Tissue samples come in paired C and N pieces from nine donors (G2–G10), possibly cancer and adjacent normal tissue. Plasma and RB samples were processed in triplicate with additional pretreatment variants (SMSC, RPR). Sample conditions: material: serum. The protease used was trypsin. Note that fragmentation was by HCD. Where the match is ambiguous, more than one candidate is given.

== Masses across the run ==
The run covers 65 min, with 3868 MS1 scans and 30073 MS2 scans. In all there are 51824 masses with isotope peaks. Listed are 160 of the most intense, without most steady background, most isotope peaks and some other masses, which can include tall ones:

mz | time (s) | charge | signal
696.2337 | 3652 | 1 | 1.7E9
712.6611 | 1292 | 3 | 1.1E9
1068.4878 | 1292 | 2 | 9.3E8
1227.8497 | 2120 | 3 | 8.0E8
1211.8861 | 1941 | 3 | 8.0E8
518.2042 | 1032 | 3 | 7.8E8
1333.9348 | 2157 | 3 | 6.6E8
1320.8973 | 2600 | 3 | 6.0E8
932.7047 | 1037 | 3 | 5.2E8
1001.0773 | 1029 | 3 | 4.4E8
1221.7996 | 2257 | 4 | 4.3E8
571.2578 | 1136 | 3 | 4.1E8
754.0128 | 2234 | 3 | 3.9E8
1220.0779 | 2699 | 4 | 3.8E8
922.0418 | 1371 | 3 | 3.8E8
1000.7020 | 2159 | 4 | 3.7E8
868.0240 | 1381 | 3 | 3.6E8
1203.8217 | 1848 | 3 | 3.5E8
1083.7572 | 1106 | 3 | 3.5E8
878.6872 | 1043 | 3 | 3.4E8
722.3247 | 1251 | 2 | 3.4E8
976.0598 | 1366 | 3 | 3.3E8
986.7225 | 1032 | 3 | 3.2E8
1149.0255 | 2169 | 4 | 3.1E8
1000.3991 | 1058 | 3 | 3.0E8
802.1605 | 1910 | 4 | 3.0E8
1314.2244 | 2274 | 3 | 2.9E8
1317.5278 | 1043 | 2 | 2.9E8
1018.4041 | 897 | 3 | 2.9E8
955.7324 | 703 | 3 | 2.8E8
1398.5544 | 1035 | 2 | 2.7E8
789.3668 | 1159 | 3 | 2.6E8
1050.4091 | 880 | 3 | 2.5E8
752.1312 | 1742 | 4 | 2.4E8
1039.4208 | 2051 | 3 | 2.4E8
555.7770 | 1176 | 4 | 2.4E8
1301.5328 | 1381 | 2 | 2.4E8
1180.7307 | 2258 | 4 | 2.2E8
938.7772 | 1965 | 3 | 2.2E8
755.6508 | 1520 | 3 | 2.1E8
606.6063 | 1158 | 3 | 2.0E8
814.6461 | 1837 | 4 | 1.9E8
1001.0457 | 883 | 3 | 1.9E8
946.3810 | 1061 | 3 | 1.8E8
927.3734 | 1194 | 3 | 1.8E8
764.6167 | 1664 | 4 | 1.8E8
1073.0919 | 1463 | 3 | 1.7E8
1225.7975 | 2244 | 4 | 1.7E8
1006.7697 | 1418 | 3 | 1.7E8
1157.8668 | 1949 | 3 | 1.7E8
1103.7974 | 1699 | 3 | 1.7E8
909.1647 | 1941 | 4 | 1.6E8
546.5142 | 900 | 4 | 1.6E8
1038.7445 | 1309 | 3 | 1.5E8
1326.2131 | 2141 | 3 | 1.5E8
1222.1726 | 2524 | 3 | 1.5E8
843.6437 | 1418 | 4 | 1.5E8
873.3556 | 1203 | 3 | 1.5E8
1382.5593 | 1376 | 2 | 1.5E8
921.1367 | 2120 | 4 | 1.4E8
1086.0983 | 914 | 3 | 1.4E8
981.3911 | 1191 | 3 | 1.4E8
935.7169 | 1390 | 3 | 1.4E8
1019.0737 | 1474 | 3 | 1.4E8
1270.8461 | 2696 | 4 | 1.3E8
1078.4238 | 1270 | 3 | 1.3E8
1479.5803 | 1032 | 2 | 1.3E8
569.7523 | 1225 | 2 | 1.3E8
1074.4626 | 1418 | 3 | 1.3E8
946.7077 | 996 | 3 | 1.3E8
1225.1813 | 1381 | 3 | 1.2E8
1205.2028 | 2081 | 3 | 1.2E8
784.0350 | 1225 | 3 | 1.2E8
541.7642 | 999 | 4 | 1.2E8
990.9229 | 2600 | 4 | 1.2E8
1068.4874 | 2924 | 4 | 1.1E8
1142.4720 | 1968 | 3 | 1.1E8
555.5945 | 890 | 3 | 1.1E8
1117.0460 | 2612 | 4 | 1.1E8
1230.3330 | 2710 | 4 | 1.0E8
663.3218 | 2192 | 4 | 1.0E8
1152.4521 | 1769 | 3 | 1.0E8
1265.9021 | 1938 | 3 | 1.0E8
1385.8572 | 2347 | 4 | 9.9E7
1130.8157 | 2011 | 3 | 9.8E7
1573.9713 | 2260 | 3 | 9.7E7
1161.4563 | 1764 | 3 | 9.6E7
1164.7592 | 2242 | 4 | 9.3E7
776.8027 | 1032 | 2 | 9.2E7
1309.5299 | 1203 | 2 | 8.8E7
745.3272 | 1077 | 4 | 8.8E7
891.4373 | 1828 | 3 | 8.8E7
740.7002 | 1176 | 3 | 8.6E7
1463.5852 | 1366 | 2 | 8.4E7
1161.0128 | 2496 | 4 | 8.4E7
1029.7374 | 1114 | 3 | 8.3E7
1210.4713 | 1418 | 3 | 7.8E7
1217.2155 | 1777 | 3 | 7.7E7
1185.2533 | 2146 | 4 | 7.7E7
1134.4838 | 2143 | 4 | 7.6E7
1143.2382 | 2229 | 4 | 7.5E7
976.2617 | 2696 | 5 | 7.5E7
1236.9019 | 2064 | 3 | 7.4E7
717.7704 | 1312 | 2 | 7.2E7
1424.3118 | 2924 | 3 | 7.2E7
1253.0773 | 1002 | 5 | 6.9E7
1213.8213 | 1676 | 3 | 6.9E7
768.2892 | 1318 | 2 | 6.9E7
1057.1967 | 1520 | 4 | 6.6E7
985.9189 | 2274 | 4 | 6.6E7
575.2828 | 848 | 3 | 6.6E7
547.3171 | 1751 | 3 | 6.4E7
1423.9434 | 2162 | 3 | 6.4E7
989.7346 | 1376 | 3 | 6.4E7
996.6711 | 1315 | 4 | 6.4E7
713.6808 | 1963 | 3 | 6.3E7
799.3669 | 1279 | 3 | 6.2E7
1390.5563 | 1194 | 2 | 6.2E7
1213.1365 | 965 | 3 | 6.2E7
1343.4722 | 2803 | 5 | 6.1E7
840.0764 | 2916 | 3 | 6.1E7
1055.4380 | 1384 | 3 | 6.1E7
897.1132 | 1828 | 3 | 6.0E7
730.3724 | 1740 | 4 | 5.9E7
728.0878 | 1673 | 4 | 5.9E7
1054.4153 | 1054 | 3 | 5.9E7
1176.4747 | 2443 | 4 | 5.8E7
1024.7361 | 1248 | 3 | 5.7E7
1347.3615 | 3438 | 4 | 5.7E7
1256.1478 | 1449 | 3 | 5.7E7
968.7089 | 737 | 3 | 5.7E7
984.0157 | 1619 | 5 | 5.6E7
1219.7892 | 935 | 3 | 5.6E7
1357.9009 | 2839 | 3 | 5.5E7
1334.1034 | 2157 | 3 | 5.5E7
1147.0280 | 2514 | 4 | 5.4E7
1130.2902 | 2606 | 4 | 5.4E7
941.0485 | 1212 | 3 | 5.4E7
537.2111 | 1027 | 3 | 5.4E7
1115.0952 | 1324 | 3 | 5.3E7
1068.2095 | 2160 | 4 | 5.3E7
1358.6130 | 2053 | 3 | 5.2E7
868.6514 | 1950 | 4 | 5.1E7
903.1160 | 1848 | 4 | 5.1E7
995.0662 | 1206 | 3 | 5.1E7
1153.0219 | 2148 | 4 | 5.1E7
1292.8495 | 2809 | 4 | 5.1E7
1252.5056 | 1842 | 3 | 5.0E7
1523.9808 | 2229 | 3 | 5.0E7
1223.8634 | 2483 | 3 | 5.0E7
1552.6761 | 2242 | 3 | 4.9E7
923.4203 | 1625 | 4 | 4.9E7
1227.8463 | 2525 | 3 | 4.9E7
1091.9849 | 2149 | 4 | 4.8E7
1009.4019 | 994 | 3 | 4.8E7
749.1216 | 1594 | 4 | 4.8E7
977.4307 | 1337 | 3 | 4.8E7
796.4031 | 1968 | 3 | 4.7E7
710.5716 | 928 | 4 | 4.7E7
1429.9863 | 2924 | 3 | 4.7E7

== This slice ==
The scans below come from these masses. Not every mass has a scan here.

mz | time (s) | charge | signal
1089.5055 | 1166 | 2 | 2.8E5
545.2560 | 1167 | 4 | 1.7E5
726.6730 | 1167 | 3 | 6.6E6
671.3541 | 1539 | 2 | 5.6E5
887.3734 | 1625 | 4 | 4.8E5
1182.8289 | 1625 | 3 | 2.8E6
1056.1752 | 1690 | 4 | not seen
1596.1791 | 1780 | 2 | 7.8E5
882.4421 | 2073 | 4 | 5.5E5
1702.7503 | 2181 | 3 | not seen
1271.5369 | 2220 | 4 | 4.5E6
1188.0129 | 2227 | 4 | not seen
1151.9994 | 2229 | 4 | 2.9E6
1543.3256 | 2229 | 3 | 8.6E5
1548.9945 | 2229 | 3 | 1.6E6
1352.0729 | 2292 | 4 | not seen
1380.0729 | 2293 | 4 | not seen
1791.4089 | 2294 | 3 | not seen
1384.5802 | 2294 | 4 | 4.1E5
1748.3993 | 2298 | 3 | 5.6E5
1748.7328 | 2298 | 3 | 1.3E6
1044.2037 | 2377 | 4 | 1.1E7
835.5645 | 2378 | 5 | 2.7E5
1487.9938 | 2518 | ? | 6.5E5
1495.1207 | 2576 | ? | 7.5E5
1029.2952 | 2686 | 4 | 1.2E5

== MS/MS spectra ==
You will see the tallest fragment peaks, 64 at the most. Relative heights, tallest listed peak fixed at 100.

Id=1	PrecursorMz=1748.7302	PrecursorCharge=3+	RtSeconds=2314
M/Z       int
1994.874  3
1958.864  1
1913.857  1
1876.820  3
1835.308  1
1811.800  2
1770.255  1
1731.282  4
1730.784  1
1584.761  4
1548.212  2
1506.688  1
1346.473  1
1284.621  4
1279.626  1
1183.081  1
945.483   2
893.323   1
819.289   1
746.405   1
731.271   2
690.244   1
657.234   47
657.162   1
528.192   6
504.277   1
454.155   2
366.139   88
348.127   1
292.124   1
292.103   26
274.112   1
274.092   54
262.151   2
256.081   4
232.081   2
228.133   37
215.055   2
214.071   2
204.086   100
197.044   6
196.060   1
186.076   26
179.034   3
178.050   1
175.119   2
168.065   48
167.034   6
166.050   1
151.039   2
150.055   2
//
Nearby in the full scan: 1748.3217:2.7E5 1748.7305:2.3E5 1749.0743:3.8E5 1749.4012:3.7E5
Proposed sequence: AALAAFNAQNNGSNFQLEEISR, glycosylated (about 2879 Da of glycan, composition uncertain)
Probability correct: 90%
Assigned peaks: {"168.07": "HexNAc-2H2O", "175.12": "y1", "186.08": "HexNAc-H2O", "204.09": "HexNAc", "262.15": "y2", "274.09": "NeuAc-H2O", "292.10": "NeuAc", "366.14": "HexHexNAc", "504.28": "y4", "528.19": "Hex2HexNAc", "657.23": "HexHexNAcNeuAc", "746.41": "y6", "1183.08": "Y0^2+", "1279.63": "y11", "1284.62": "Y1^2+", "1548.21": "Y4^2+"}

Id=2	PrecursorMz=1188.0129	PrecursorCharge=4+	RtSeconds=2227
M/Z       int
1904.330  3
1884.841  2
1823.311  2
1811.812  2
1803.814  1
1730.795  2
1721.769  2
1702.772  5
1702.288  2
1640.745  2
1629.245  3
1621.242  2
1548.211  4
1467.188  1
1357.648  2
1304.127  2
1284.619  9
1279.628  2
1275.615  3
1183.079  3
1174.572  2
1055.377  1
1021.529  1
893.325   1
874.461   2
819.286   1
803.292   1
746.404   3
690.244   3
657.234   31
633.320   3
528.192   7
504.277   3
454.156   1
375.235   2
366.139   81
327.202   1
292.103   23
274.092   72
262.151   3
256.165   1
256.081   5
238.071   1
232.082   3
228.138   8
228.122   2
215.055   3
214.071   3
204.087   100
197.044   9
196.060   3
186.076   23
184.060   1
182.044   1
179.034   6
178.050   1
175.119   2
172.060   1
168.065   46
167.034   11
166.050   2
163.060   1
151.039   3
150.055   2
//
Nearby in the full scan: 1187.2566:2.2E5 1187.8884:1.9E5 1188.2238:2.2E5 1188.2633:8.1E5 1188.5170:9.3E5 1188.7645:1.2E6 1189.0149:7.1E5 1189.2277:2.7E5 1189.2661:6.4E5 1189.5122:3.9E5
Proposed sequence: AALAAFNAQNNGSNFQLEEISR carrying about 2384 Da of N-glycan of unsettled composition
Probability correct: 90%
Assigned peaks: {"168.07": "HexNAc-2H2O", "175.12": "y1", "186.08": "HexNAc-H2O", "204.09": "HexNAc", "256.17": "b3", "262.15": "y2", "274.09": "NeuAc-H2O", "292.10": "NeuAc", "327.20": "b4", "366.14": "HexHexNAc", "375.24": "y3", "504.28": "y4", "528.19": "Hex2HexNAc", "633.32": "y5", "657.23": "HexHexNAcNeuAc", "746.40": "y6", "874.46": "y7", "1021.53": "y8", "1183.08": "Y0^2+", "1279.63": "y11", "1284.62": "Y1^2+", "1357.65": "Y1+Fuc^2+", "1467.19": "Y3^2+", "1548.21": "Y4^2+", "1629.25": "Y5^2+", "1803.81": "y16-17"}

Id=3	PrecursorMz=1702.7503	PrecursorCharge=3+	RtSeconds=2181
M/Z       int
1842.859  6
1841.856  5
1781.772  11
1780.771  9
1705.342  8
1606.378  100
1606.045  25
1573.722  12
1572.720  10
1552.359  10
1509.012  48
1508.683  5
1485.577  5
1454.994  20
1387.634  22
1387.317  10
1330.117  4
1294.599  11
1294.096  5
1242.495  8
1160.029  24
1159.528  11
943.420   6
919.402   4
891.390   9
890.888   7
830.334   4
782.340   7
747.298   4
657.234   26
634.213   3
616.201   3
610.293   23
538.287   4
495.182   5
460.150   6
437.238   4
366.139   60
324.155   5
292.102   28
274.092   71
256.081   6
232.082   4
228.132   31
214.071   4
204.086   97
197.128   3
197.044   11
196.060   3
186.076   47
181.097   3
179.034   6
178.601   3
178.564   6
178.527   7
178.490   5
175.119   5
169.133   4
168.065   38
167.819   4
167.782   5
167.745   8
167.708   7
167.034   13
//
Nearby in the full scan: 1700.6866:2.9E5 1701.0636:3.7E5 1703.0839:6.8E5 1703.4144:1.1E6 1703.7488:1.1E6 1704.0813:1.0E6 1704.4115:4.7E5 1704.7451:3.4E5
Proposed sequence: unknown

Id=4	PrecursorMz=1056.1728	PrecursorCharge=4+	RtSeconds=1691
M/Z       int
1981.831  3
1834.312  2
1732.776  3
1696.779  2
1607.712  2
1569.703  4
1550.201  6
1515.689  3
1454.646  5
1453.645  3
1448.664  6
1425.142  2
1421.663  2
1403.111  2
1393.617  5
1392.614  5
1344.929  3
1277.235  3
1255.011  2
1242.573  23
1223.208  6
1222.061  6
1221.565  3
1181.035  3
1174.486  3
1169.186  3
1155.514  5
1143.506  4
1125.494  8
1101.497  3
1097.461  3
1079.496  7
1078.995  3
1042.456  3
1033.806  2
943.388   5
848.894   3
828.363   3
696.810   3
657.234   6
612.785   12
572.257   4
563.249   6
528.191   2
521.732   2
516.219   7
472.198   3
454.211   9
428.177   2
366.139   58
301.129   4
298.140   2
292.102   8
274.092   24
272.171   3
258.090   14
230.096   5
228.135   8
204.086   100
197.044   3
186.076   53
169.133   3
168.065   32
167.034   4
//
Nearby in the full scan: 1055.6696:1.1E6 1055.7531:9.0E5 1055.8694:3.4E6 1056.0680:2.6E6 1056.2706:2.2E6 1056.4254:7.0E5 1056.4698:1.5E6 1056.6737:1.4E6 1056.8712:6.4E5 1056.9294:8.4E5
Proposed sequence: none found

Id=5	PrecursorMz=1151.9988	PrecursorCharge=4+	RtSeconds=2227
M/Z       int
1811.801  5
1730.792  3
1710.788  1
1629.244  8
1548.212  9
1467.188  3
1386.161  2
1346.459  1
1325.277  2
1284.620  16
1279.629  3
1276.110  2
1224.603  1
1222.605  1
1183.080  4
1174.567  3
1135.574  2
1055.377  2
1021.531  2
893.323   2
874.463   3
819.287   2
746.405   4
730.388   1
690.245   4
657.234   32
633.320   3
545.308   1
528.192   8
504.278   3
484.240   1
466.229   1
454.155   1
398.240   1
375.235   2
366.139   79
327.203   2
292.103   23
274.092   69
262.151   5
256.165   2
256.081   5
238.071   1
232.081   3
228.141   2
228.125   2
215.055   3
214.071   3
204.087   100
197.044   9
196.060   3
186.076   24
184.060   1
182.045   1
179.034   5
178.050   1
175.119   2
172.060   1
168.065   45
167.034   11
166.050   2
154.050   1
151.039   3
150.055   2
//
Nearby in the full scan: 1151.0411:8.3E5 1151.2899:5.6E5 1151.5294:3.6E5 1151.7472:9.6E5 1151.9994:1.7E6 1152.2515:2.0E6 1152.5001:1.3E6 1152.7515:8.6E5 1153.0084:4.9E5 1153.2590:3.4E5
Proposed sequence: AALAAFNAQNN[Glycan:HexNAc4Hex7NeuAc1]GSNFQLEEISR at M+2
Probability correct: 90%
Assigned peaks: {"168.07": "HexNAc-2H2O", "175.12": "y1", "186.08": "HexNAc-H2O", "204.09": "HexNAc", "256.17": "b3", "262.15": "y2", "274.09": "NeuAc-H2O", "292.10": "NeuAc", "327.20": "b4", "366.14": "HexHexNAc", "375.24": "y3", "398.24": "b5", "504.28": "y4", "528.19": "Hex2HexNAc", "545.31": "b6", "633.32": "y5", "657.23": "HexHexNAcNeuAc", "730.39": "b8", "746.41": "y6", "874.46": "y7", "1021.53": "y8", "1135.57": "y9", "1183.08": "Y0^2+", "1222.61": "y10", "1279.63": "y11", "1284.62": "Y1^2+", "1386.16": "Y2^2+", "1467.19": "Y3^2+", "1548.21": "Y4^2+", "1629.24": "Y5^2+"}

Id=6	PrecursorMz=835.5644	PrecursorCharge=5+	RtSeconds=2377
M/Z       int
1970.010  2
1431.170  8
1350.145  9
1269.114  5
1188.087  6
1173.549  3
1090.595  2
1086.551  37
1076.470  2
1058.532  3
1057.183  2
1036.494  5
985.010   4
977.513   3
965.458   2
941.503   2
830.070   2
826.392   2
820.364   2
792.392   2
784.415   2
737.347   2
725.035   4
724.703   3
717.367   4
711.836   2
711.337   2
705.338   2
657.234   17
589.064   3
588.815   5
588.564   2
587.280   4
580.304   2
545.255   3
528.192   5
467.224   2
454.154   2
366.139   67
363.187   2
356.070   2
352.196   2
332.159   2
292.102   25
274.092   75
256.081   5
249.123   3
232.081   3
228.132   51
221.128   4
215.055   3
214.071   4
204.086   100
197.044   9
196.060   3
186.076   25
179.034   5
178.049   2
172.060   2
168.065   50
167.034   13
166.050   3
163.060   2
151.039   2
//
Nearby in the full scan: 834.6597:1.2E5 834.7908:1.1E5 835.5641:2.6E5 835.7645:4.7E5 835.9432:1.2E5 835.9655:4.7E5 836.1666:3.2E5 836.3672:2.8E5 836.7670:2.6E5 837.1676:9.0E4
Proposed sequence: TIHDLHLFIENIDFN[Glycan:HexNAc4Hex5NeuAc2]K
Probability correct: 90%
Assigned peaks: {"168.07": "HexNAc-2H2O", "186.08": "HexNAc-H2O", "204.09": "HexNAc", "228.13": "NI internal", "274.09": "NeuAc-H2O", "292.10": "NeuAc", "352.20": "b3", "366.14": "HexHexNAc", "467.22": "b4", "528.19": "Hex2HexNAc", "580.30": "b5", "657.23": "HexHexNAcNeuAc", "717.37": "b6", "724.70": "Y1^3+", "725.04": "Y1^3+ M+1", "792.39": "Y2^3+", "977.51": "b8", "985.01": "Y0^2+", "1086.55": "Y1^2+", "1090.60": "b9", "1188.09": "Y2^2+", "1269.11": "Y3^2+", "1350.15": "Y4^2+", "1431.17": "Y5^2+"}

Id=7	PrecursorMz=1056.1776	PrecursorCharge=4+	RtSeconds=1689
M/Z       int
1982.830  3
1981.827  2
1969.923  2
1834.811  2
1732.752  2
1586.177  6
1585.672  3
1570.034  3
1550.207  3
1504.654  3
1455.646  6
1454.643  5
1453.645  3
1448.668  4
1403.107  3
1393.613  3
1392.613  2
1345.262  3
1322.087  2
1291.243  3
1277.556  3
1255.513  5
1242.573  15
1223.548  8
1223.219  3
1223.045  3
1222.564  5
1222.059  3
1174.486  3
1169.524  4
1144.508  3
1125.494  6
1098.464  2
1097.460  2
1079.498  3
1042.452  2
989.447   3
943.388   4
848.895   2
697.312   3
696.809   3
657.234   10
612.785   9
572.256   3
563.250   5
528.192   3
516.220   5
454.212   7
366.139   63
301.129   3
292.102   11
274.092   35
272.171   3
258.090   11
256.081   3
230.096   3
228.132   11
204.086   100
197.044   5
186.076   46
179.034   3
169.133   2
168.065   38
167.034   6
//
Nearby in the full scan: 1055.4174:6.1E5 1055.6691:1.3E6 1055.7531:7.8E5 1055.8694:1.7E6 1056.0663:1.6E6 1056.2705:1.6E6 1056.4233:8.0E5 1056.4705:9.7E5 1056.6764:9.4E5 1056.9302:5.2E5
Proposed sequence: no peptide assigned

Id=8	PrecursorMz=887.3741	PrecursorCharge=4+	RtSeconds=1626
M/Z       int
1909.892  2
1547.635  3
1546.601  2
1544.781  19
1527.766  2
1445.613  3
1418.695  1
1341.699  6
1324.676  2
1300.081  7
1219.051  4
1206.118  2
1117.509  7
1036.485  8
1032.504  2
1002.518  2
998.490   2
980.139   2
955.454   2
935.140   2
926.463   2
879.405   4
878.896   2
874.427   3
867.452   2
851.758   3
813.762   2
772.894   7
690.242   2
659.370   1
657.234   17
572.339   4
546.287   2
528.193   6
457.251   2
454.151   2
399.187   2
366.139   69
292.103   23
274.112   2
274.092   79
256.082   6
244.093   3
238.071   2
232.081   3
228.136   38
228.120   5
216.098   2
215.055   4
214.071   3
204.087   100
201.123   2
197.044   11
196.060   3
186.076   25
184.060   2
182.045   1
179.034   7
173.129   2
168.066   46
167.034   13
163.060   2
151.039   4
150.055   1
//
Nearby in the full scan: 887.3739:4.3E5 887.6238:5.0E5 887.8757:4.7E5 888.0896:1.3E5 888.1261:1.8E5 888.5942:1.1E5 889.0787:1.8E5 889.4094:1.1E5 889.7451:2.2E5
Proposed sequence: SPDVIN[Glycan:HexNAc4Hex5NeuAc2]GSPISQK
Probability correct: 90%
Assigned peaks: {"168.07": "HexNAc-2H2O", "173.13": "IS-28 internal", "186.08": "HexNAc-H2O", "201.12": "IS internal", "204.09": "HexNAc", "216.10": "SQ internal", "228.14": "IN internal", "274.09": "NeuAc-H2O", "292.10": "NeuAc", "366.14": "HexHexNAc", "399.19": "b4", "528.19": "Hex2HexNAc", "572.34": "y5", "657.23": "HexHexNAcNeuAc", "659.37": "y6", "772.89": "Y1^2+", "874.43": "Y2^2+", "955.45": "Y3^2+", "1036.49": "Y4^2+", "1117.51": "Y5^2+", "1341.70": "Y0", "1544.78": "Y1", "1909.89": "Y3"}

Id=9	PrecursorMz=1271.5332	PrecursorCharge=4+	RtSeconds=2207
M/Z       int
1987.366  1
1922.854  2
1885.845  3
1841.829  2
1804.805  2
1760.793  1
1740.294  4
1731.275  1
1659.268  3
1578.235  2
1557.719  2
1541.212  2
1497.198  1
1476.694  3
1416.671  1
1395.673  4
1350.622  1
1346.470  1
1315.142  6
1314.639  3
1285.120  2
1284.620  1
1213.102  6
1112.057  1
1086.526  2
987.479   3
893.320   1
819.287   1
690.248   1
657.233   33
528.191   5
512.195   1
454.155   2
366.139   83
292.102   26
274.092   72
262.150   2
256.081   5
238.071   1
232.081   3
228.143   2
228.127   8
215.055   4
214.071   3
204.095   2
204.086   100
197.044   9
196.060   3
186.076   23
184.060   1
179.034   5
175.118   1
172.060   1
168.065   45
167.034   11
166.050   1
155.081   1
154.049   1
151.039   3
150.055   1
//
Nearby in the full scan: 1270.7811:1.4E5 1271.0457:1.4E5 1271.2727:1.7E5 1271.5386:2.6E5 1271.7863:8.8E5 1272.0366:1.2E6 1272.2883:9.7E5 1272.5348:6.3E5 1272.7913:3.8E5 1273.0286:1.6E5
Proposed sequence: none found

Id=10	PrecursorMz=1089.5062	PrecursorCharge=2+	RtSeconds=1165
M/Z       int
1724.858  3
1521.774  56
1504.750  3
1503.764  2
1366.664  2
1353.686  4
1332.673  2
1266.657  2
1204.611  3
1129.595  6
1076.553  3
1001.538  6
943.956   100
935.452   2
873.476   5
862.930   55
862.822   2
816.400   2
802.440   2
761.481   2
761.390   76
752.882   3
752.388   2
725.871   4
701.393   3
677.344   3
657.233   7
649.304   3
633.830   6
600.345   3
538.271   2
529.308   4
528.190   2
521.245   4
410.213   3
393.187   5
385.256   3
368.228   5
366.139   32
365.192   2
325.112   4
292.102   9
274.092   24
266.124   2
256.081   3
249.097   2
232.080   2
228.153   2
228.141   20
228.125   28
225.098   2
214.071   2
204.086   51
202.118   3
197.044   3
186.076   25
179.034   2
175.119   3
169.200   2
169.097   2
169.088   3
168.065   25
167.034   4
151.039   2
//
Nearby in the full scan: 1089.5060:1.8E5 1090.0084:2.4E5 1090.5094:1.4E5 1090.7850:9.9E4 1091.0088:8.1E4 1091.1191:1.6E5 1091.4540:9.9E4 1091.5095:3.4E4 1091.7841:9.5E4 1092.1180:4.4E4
Proposed sequence: APSHQQATTAGSPLR + O-linked sugar of composition HexNAc1Hex1NeuAc1 (+656.228 Da) (site open)
Probability correct: 90%
Assigned peaks: {"168.07": "HexNAc-2H2O", "169.10": "b2", "175.12": "y1", "186.08": "HexNAc-H2O", "204.09": "HexNAc", "225.10": "SH internal", "266.12": "HQ internal", "274.09": "NeuAc-H2O", "292.10": "NeuAc", "365.19": "a4", "366.14": "HexHexNAc", "368.23": "y3-17", "385.26": "y3", "393.19": "b4", "521.25": "b5", "529.31": "y5", "600.35": "y6", "633.83": "y12^2+", "649.30": "b6", "657.23": "HexHexNAcNeuAc", "677.34": "y13^2+", "701.39": "y7", "725.87": "y14^2+", "761.39": "Y0^2+", "802.44": "y8", "862.93": "Y1^2+", "873.48": "y9", "1001.54": "y10", "1129.60": "y11", "1266.66": "y12", "1353.69": "y13", "1521.77": "Y0", "1724.86": "Y1"}

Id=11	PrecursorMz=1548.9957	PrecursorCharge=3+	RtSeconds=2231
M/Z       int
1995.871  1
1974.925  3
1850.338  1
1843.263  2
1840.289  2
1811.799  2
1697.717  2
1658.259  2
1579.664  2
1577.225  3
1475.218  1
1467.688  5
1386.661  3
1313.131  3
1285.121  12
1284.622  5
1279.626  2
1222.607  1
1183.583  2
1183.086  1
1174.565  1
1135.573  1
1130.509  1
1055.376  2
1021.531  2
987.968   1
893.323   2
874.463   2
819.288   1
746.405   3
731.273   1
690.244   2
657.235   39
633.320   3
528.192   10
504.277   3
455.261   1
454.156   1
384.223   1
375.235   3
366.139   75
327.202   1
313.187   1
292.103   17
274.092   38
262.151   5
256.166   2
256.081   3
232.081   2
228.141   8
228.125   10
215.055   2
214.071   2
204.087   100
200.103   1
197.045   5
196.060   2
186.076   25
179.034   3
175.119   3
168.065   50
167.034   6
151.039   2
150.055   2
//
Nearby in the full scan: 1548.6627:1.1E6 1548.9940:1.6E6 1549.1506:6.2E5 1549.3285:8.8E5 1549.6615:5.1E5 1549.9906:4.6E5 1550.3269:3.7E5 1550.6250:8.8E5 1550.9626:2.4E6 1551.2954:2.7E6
Proposed sequence: AALAAFNAQNN[Glycan:HexNAc5Hex6NeuAc1]GSNFQLEEISR at M+1
Probability correct: 90%
Assigned peaks: {"168.07": "HexNAc-2H2O", "175.12": "y1", "186.08": "HexNAc-H2O", "200.10": "AQ internal", "204.09": "HexNAc", "256.17": "b3", "262.15": "y2", "274.09": "NeuAc-H2O", "292.10": "NeuAc", "327.20": "b4", "366.14": "HexHexNAc", "375.24": "y3", "504.28": "y4", "528.19": "Hex2HexNAc", "633.32": "y5", "657.24": "HexHexNAcNeuAc", "746.41": "y6", "874.46": "y7", "1021.53": "y8", "1135.57": "y9", "1183.09": "Y0^2+", "1183.58": "Y0^2+ M+1", "1222.61": "y10", "1279.63": "y11", "1284.62": "Y1^2+", "1285.12": "Y1^2+ M+1"}

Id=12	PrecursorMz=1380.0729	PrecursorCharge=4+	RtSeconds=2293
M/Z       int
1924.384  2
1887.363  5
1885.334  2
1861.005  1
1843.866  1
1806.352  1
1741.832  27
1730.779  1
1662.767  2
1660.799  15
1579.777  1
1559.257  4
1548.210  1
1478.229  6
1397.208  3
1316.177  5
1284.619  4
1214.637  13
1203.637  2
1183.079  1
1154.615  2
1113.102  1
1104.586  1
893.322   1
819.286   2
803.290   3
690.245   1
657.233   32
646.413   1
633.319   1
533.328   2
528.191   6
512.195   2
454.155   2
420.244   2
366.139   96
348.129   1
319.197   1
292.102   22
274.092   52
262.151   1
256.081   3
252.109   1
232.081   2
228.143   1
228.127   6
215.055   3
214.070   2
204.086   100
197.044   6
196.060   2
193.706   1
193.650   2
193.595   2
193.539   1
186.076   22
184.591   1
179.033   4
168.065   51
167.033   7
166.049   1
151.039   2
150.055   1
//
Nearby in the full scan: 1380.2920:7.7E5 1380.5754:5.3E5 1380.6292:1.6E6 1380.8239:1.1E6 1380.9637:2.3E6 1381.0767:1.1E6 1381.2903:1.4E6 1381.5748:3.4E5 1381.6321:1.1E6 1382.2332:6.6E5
Proposed sequence: unknown

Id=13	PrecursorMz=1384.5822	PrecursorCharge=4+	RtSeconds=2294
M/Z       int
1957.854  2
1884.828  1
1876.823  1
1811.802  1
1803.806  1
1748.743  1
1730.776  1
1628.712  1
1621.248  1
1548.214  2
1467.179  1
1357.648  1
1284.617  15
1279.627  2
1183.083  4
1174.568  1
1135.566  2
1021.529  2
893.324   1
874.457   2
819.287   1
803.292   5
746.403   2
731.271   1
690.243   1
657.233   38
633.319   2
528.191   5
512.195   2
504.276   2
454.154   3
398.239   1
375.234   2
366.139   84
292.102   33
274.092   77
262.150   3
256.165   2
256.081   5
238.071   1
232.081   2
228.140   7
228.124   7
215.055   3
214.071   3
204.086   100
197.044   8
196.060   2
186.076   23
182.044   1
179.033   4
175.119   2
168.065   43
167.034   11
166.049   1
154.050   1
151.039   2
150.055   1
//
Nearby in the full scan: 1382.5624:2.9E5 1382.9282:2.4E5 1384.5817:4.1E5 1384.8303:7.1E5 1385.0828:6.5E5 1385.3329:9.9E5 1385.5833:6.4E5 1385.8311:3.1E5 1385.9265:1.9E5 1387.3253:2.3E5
Proposed sequence: AALAAFNAQNNGSNFQLEEISR with an N-glycan of about 3170 Da, composition not settled
Probability correct: 90%
Assigned peaks: {"168.07": "HexNAc-2H2O", "175.12": "y1", "186.08": "HexNAc-H2O", "204.09": "HexNAc", "256.17": "b3", "262.15": "y2", "274.09": "NeuAc-H2O", "292.10": "NeuAc", "366.14": "HexHexNAc", "375.23": "y3", "398.24": "b5", "504.28": "y4", "512.20": "HexHexNAcFuc", "528.19": "Hex2HexNAc", "633.32": "y5", "657.23": "HexHexNAcNeuAc", "746.40": "y6", "874.46": "y7", "1021.53": "y8", "1135.57": "y9", "1183.08": "Y0^2+", "1279.63": "y11", "1284.62": "Y1^2+", "1357.65": "Y1+Fuc^2+", "1467.18": "Y3^2+", "1548.21": "Y4^2+"}

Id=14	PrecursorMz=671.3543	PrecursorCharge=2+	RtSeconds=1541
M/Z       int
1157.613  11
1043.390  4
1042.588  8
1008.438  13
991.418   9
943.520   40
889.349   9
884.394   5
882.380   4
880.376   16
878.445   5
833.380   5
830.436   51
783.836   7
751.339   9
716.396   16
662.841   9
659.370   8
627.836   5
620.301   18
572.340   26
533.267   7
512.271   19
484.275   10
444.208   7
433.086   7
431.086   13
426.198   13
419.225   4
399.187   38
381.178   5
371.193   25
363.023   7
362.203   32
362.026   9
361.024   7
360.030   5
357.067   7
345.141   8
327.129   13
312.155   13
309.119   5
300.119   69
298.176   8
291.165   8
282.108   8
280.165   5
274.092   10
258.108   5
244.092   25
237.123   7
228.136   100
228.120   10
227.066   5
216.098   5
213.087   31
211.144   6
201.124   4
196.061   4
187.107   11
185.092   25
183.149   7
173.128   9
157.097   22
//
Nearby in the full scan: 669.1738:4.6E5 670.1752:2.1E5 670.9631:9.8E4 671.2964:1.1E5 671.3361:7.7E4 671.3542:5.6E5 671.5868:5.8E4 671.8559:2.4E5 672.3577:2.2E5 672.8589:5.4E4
Proposed sequence: SPDVINGSPISQK
Probability correct: 99%
Assigned peaks: {"157.10": "a2", "173.13": "IS-28 internal", "183.15": "PI-28 internal", "185.09": "b2", "201.12": "IS internal", "211.14": "PI internal", "213.09": "PD internal", "216.10": "SQ internal", "228.14": "IN internal", "280.17": "SPI-18 internal", "282.11": "b3-18", "298.18": "SPI internal", "300.12": "b3", "312.16": "PDV internal", "362.20": "y3", "371.19": "a4", "381.18": "b4-18", "399.19": "b4", "484.28": "a5", "512.27": "b5", "572.34": "y5", "627.84": "y12^2+", "659.37": "y6", "662.84": "precursor-17^2+", "716.40": "y7", "830.44": "y8", "943.52": "y9", "1042.59": "y10", "1157.61": "y11"}

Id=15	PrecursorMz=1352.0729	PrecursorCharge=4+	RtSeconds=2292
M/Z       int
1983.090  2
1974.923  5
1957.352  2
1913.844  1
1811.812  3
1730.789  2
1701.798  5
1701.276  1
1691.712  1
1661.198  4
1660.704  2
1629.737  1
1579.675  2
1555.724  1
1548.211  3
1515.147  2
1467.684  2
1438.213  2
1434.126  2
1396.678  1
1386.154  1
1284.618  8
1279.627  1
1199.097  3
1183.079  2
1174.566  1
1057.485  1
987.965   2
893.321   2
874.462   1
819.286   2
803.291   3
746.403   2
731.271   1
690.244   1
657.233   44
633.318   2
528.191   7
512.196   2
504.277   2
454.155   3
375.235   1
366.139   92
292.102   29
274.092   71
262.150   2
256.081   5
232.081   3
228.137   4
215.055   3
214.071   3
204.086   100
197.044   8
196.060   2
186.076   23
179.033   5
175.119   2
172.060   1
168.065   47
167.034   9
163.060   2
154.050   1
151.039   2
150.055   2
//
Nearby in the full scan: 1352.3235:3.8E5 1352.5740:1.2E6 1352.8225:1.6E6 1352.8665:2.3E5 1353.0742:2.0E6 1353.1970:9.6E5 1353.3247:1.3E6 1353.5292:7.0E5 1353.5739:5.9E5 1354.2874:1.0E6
Proposed sequence: AALAAFNAQNNGSNFQLEEISR plus an N-glycan near 3040 Da; its composition is open
Probability correct: 90%
Assigned peaks: {"168.07": "HexNAc-2H2O", "175.12": "y1", "186.08": "HexNAc-H2O", "204.09": "HexNAc", "262.15": "y2", "274.09": "NeuAc-H2O", "292.10": "NeuAc", "366.14": "HexHexNAc", "375.24": "y3", "504.28": "y4", "512.20": "HexHexNAcFuc", "528.19": "Hex2HexNAc", "633.32": "y5", "657.23": "HexHexNAcNeuAc", "746.40": "y6", "874.46": "y7", "1183.08": "Y0^2+", "1279.63": "y11", "1284.62": "Y1^2+", "1386.15": "Y2^2+", "1548.21": "Y4^2+"}

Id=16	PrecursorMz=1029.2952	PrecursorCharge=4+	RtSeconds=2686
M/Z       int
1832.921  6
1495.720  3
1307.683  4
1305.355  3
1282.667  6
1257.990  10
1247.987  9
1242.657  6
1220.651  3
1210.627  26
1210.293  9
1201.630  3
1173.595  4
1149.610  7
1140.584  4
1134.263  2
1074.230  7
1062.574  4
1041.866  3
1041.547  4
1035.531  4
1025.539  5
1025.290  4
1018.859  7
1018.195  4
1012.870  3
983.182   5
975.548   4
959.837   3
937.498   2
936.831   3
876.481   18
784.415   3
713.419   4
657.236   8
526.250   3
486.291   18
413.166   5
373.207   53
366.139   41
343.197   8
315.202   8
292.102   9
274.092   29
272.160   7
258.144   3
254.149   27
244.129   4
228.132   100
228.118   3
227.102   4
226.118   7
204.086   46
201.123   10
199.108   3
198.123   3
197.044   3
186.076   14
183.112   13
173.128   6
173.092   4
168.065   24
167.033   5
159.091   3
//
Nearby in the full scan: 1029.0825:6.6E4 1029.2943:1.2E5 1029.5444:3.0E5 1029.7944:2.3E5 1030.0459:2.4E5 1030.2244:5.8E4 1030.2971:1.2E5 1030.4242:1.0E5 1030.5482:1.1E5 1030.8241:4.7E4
Proposed sequence: VTAAPQSVCALRAVDQSVLLMKPDAELSASSVYNLLPEK
Probability correct: 90%
Assigned peaks: {"173.13": "a2", "183.11": "b2-18", "201.12": "b2", "226.12": "TAA-18 internal", "244.13": "TAA internal", "254.15": "b3-18", "258.14": "y2-18", "272.16": "b3", "315.20": "a4", "343.20": "b4", "373.21": "y3", "413.17": "PDAE internal", "486.29": "y4", "526.25": "PDAEL internal", "713.42": "y6", "876.48": "y7", "975.55": "y8", "1018.20": "b30^3+", "1041.55": "b11", "1062.57": "y9", "1149.61": "y10", "1210.29": "b35^3+", "1210.63": "b35^3+ M+1", "1220.65": "y11", "1247.99": "b36^3+", "1257.99": "y35^3+", "1305.36": "y37^3+", "1307.68": "y12", "1832.92": "y17"}

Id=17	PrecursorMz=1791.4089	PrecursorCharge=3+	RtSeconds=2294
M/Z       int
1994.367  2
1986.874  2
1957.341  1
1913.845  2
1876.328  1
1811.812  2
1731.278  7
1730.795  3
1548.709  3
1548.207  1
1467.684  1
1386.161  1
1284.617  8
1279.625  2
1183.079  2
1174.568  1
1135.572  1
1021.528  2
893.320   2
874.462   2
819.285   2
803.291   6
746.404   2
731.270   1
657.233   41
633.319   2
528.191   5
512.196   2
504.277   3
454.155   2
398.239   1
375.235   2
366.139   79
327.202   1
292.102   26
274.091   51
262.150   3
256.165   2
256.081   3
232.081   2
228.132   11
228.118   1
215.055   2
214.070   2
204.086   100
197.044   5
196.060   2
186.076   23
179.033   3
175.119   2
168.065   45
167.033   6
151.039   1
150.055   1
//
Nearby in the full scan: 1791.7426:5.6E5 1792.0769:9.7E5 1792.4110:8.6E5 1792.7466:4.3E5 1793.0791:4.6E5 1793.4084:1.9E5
Proposed sequence: AALAAFNAQNN[Glycan:HexNAc5Hex6Fuc1NeuAc3]GSNFQLEEISR
Probability correct: 90%
Assigned peaks: {"168.07": "HexNAc-2H2O", "175.12": "y1", "186.08": "HexNAc-H2O", "204.09": "HexNAc", "256.17": "b3", "262.15": "y2", "274.09": "NeuAc-H2O", "292.10": "NeuAc", "327.20": "b4", "366.14": "HexHexNAc", "375.24": "y3", "398.24": "b5", "504.28": "y4", "512.20": "HexHexNAcFuc", "528.19": "Hex2HexNAc", "633.32": "y5", "657.23": "HexHexNAcNeuAc", "746.40": "y6", "874.46": "y7", "1021.53": "y8", "1135.57": "y9", "1183.08": "Y0^2+", "1279.63": "y11", "1284.62": "Y1^2+", "1386.16": "Y2^2+", "1548.21": "Y4^2+", "1548.71": "Y4^2+ M+1"}

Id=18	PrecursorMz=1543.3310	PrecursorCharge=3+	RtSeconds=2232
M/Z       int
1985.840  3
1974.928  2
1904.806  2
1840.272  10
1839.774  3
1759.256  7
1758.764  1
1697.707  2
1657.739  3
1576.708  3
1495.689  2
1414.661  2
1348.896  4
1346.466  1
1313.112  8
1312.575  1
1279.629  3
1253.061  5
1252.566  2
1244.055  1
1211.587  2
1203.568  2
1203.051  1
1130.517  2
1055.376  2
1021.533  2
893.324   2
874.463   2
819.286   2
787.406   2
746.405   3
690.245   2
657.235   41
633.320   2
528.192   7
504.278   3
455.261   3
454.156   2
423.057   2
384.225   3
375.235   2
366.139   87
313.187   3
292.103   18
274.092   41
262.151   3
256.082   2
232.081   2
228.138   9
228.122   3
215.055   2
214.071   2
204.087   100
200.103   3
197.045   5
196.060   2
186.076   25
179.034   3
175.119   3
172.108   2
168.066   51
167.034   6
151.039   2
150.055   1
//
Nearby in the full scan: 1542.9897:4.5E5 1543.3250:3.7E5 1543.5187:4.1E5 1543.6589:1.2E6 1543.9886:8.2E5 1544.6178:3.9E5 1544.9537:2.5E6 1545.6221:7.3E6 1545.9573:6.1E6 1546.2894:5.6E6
Proposed sequence: no confident match

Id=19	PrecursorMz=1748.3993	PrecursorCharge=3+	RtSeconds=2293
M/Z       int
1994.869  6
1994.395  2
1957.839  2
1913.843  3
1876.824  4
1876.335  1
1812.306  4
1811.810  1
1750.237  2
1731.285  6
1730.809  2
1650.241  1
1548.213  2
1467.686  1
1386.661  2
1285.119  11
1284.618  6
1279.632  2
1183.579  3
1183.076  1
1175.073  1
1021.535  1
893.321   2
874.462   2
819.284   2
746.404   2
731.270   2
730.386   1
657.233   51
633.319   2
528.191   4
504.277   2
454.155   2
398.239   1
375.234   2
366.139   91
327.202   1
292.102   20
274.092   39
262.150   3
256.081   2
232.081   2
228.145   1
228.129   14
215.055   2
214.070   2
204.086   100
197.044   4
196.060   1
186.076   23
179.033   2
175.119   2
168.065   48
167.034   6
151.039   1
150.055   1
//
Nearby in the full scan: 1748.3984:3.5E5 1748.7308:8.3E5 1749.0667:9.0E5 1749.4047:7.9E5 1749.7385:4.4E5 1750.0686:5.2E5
Proposed sequence: AALAAFNAQNNGSNFQLEEISR carrying about 2878 Da of N-glycan of unsettled composition
Probability correct: 90%
Assigned peaks: {"168.07": "HexNAc-2H2O", "175.12": "y1", "186.08": "HexNAc-H2O", "204.09": "HexNAc", "262.15": "y2", "274.09": "NeuAc-H2O", "292.10": "NeuAc", "327.20": "b4", "366.14": "HexHexNAc", "375.23": "y3", "398.24": "b5", "504.28": "y4", "528.19": "Hex2HexNAc", "633.32": "y5", "657.23": "HexHexNAcNeuAc", "730.39": "b8", "746.40": "y6", "874.46": "y7", "1021.54": "y8", "1183.08": "Y0^2+", "1183.58": "Y0^2+ M+1", "1279.63": "y11", "1284.62": "Y1^2+", "1285.12": "Y1^2+ M+1", "1548.21": "Y4^2+"}

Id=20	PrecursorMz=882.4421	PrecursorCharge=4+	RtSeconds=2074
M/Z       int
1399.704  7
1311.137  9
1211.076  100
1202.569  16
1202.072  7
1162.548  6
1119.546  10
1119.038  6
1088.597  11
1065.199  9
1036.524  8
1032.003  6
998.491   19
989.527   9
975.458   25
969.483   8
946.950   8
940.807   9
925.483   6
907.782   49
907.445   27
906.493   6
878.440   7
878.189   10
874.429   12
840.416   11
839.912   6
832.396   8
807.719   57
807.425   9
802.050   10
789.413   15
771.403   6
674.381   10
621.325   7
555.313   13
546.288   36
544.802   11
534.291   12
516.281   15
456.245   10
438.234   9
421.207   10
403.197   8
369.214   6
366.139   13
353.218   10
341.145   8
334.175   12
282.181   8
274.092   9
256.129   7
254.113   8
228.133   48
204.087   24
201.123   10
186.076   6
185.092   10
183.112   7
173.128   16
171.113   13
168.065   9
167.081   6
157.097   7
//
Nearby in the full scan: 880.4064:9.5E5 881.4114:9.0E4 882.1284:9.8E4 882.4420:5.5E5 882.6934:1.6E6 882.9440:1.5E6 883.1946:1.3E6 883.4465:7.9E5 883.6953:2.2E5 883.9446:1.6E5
Proposed sequence: TVTATFGYPFRLNEASFQPPPGVNIC[Carbamidomethyl]DVNWK at M+1
Probability correct: 25%
Assigned peaks: {"173.13": "a2", "183.11": "b2-18", "201.12": "b2", "456.25": "b5-18", "621.33": "b6", "878.44": "b16^2+"}

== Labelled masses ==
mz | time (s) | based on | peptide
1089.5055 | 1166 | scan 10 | APSHQQATTAGSPLR + O-linked sugar of composition HexNAc1Hex1NeuAc1 (+656.228 Da) (site open)
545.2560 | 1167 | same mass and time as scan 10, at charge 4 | APSHQQATTAGSPLR, carrying O-linked sugar of composition HexNAc1Hex1NeuAc1 (+656.228 Da) at an undetermined site
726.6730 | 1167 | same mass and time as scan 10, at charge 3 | APSHQQATTAGSPLR with O-linked sugar of composition HexNAc1Hex1NeuAc1 (+656.228 Da) (unlocalised)
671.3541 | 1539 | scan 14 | SPDVINGSPISQK
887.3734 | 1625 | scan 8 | SPDVIN[Glycan:HexNAc4Hex5NeuAc2]GSPISQK
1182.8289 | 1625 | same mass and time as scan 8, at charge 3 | SPDVIN[Glycan:HexNAc4Hex5NeuAc2]GSPISQK
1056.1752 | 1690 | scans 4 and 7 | no label
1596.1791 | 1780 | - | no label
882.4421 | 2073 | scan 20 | TVTATFGYPFRLNEASFQPPPGVNIC[Carbamidomethyl]DVNWK at M+1 (only a guess)
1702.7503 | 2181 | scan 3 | no label
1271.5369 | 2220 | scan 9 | no label
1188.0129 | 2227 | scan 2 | AALAAFNAQNNGSNFQLEEISR with an N-glycan of about 2384 Da, composition not settled
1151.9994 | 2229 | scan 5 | AALAAFNAQNN[Glycan:HexNAc4Hex7NeuAc1]GSNFQLEEISR at M+2
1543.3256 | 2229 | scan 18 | no label
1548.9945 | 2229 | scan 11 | AALAAFNAQNN[Glycan:HexNAc5Hex6NeuAc1]GSNFQLEEISR at M+1
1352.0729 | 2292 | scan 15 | AALAAFNAQNNGSNFQLEEISR, glycosylated (about 3040 Da of glycan, composition uncertain)
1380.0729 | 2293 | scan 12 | no label
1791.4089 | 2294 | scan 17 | AALAAFNAQNN[Glycan:HexNAc5Hex6Fuc1NeuAc3]GSNFQLEEISR
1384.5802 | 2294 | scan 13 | AALAAFNAQNNGSNFQLEEISR with an N-glycan of about 3170 Da, composition not settled
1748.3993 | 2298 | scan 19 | AALAAFNAQNNGSNFQLEEISR carrying about 2878 Da of N-glycan of unsettled composition
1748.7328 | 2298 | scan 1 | AALAAFNAQNNGSNFQLEEISR plus an N-glycan near 2879 Da; its composition is open
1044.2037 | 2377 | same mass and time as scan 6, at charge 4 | TIHDLHLFIENIDFN[Glycan:HexNAc4Hex5NeuAc2]K
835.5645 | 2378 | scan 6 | TIHDLHLFIENIDFN[Glycan:HexNAc4Hex5NeuAc2]K
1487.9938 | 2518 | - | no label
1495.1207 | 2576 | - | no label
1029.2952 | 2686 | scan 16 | VTAAPQSVCALRAVDQSVLLMKPDAELSASSVYNLLPEK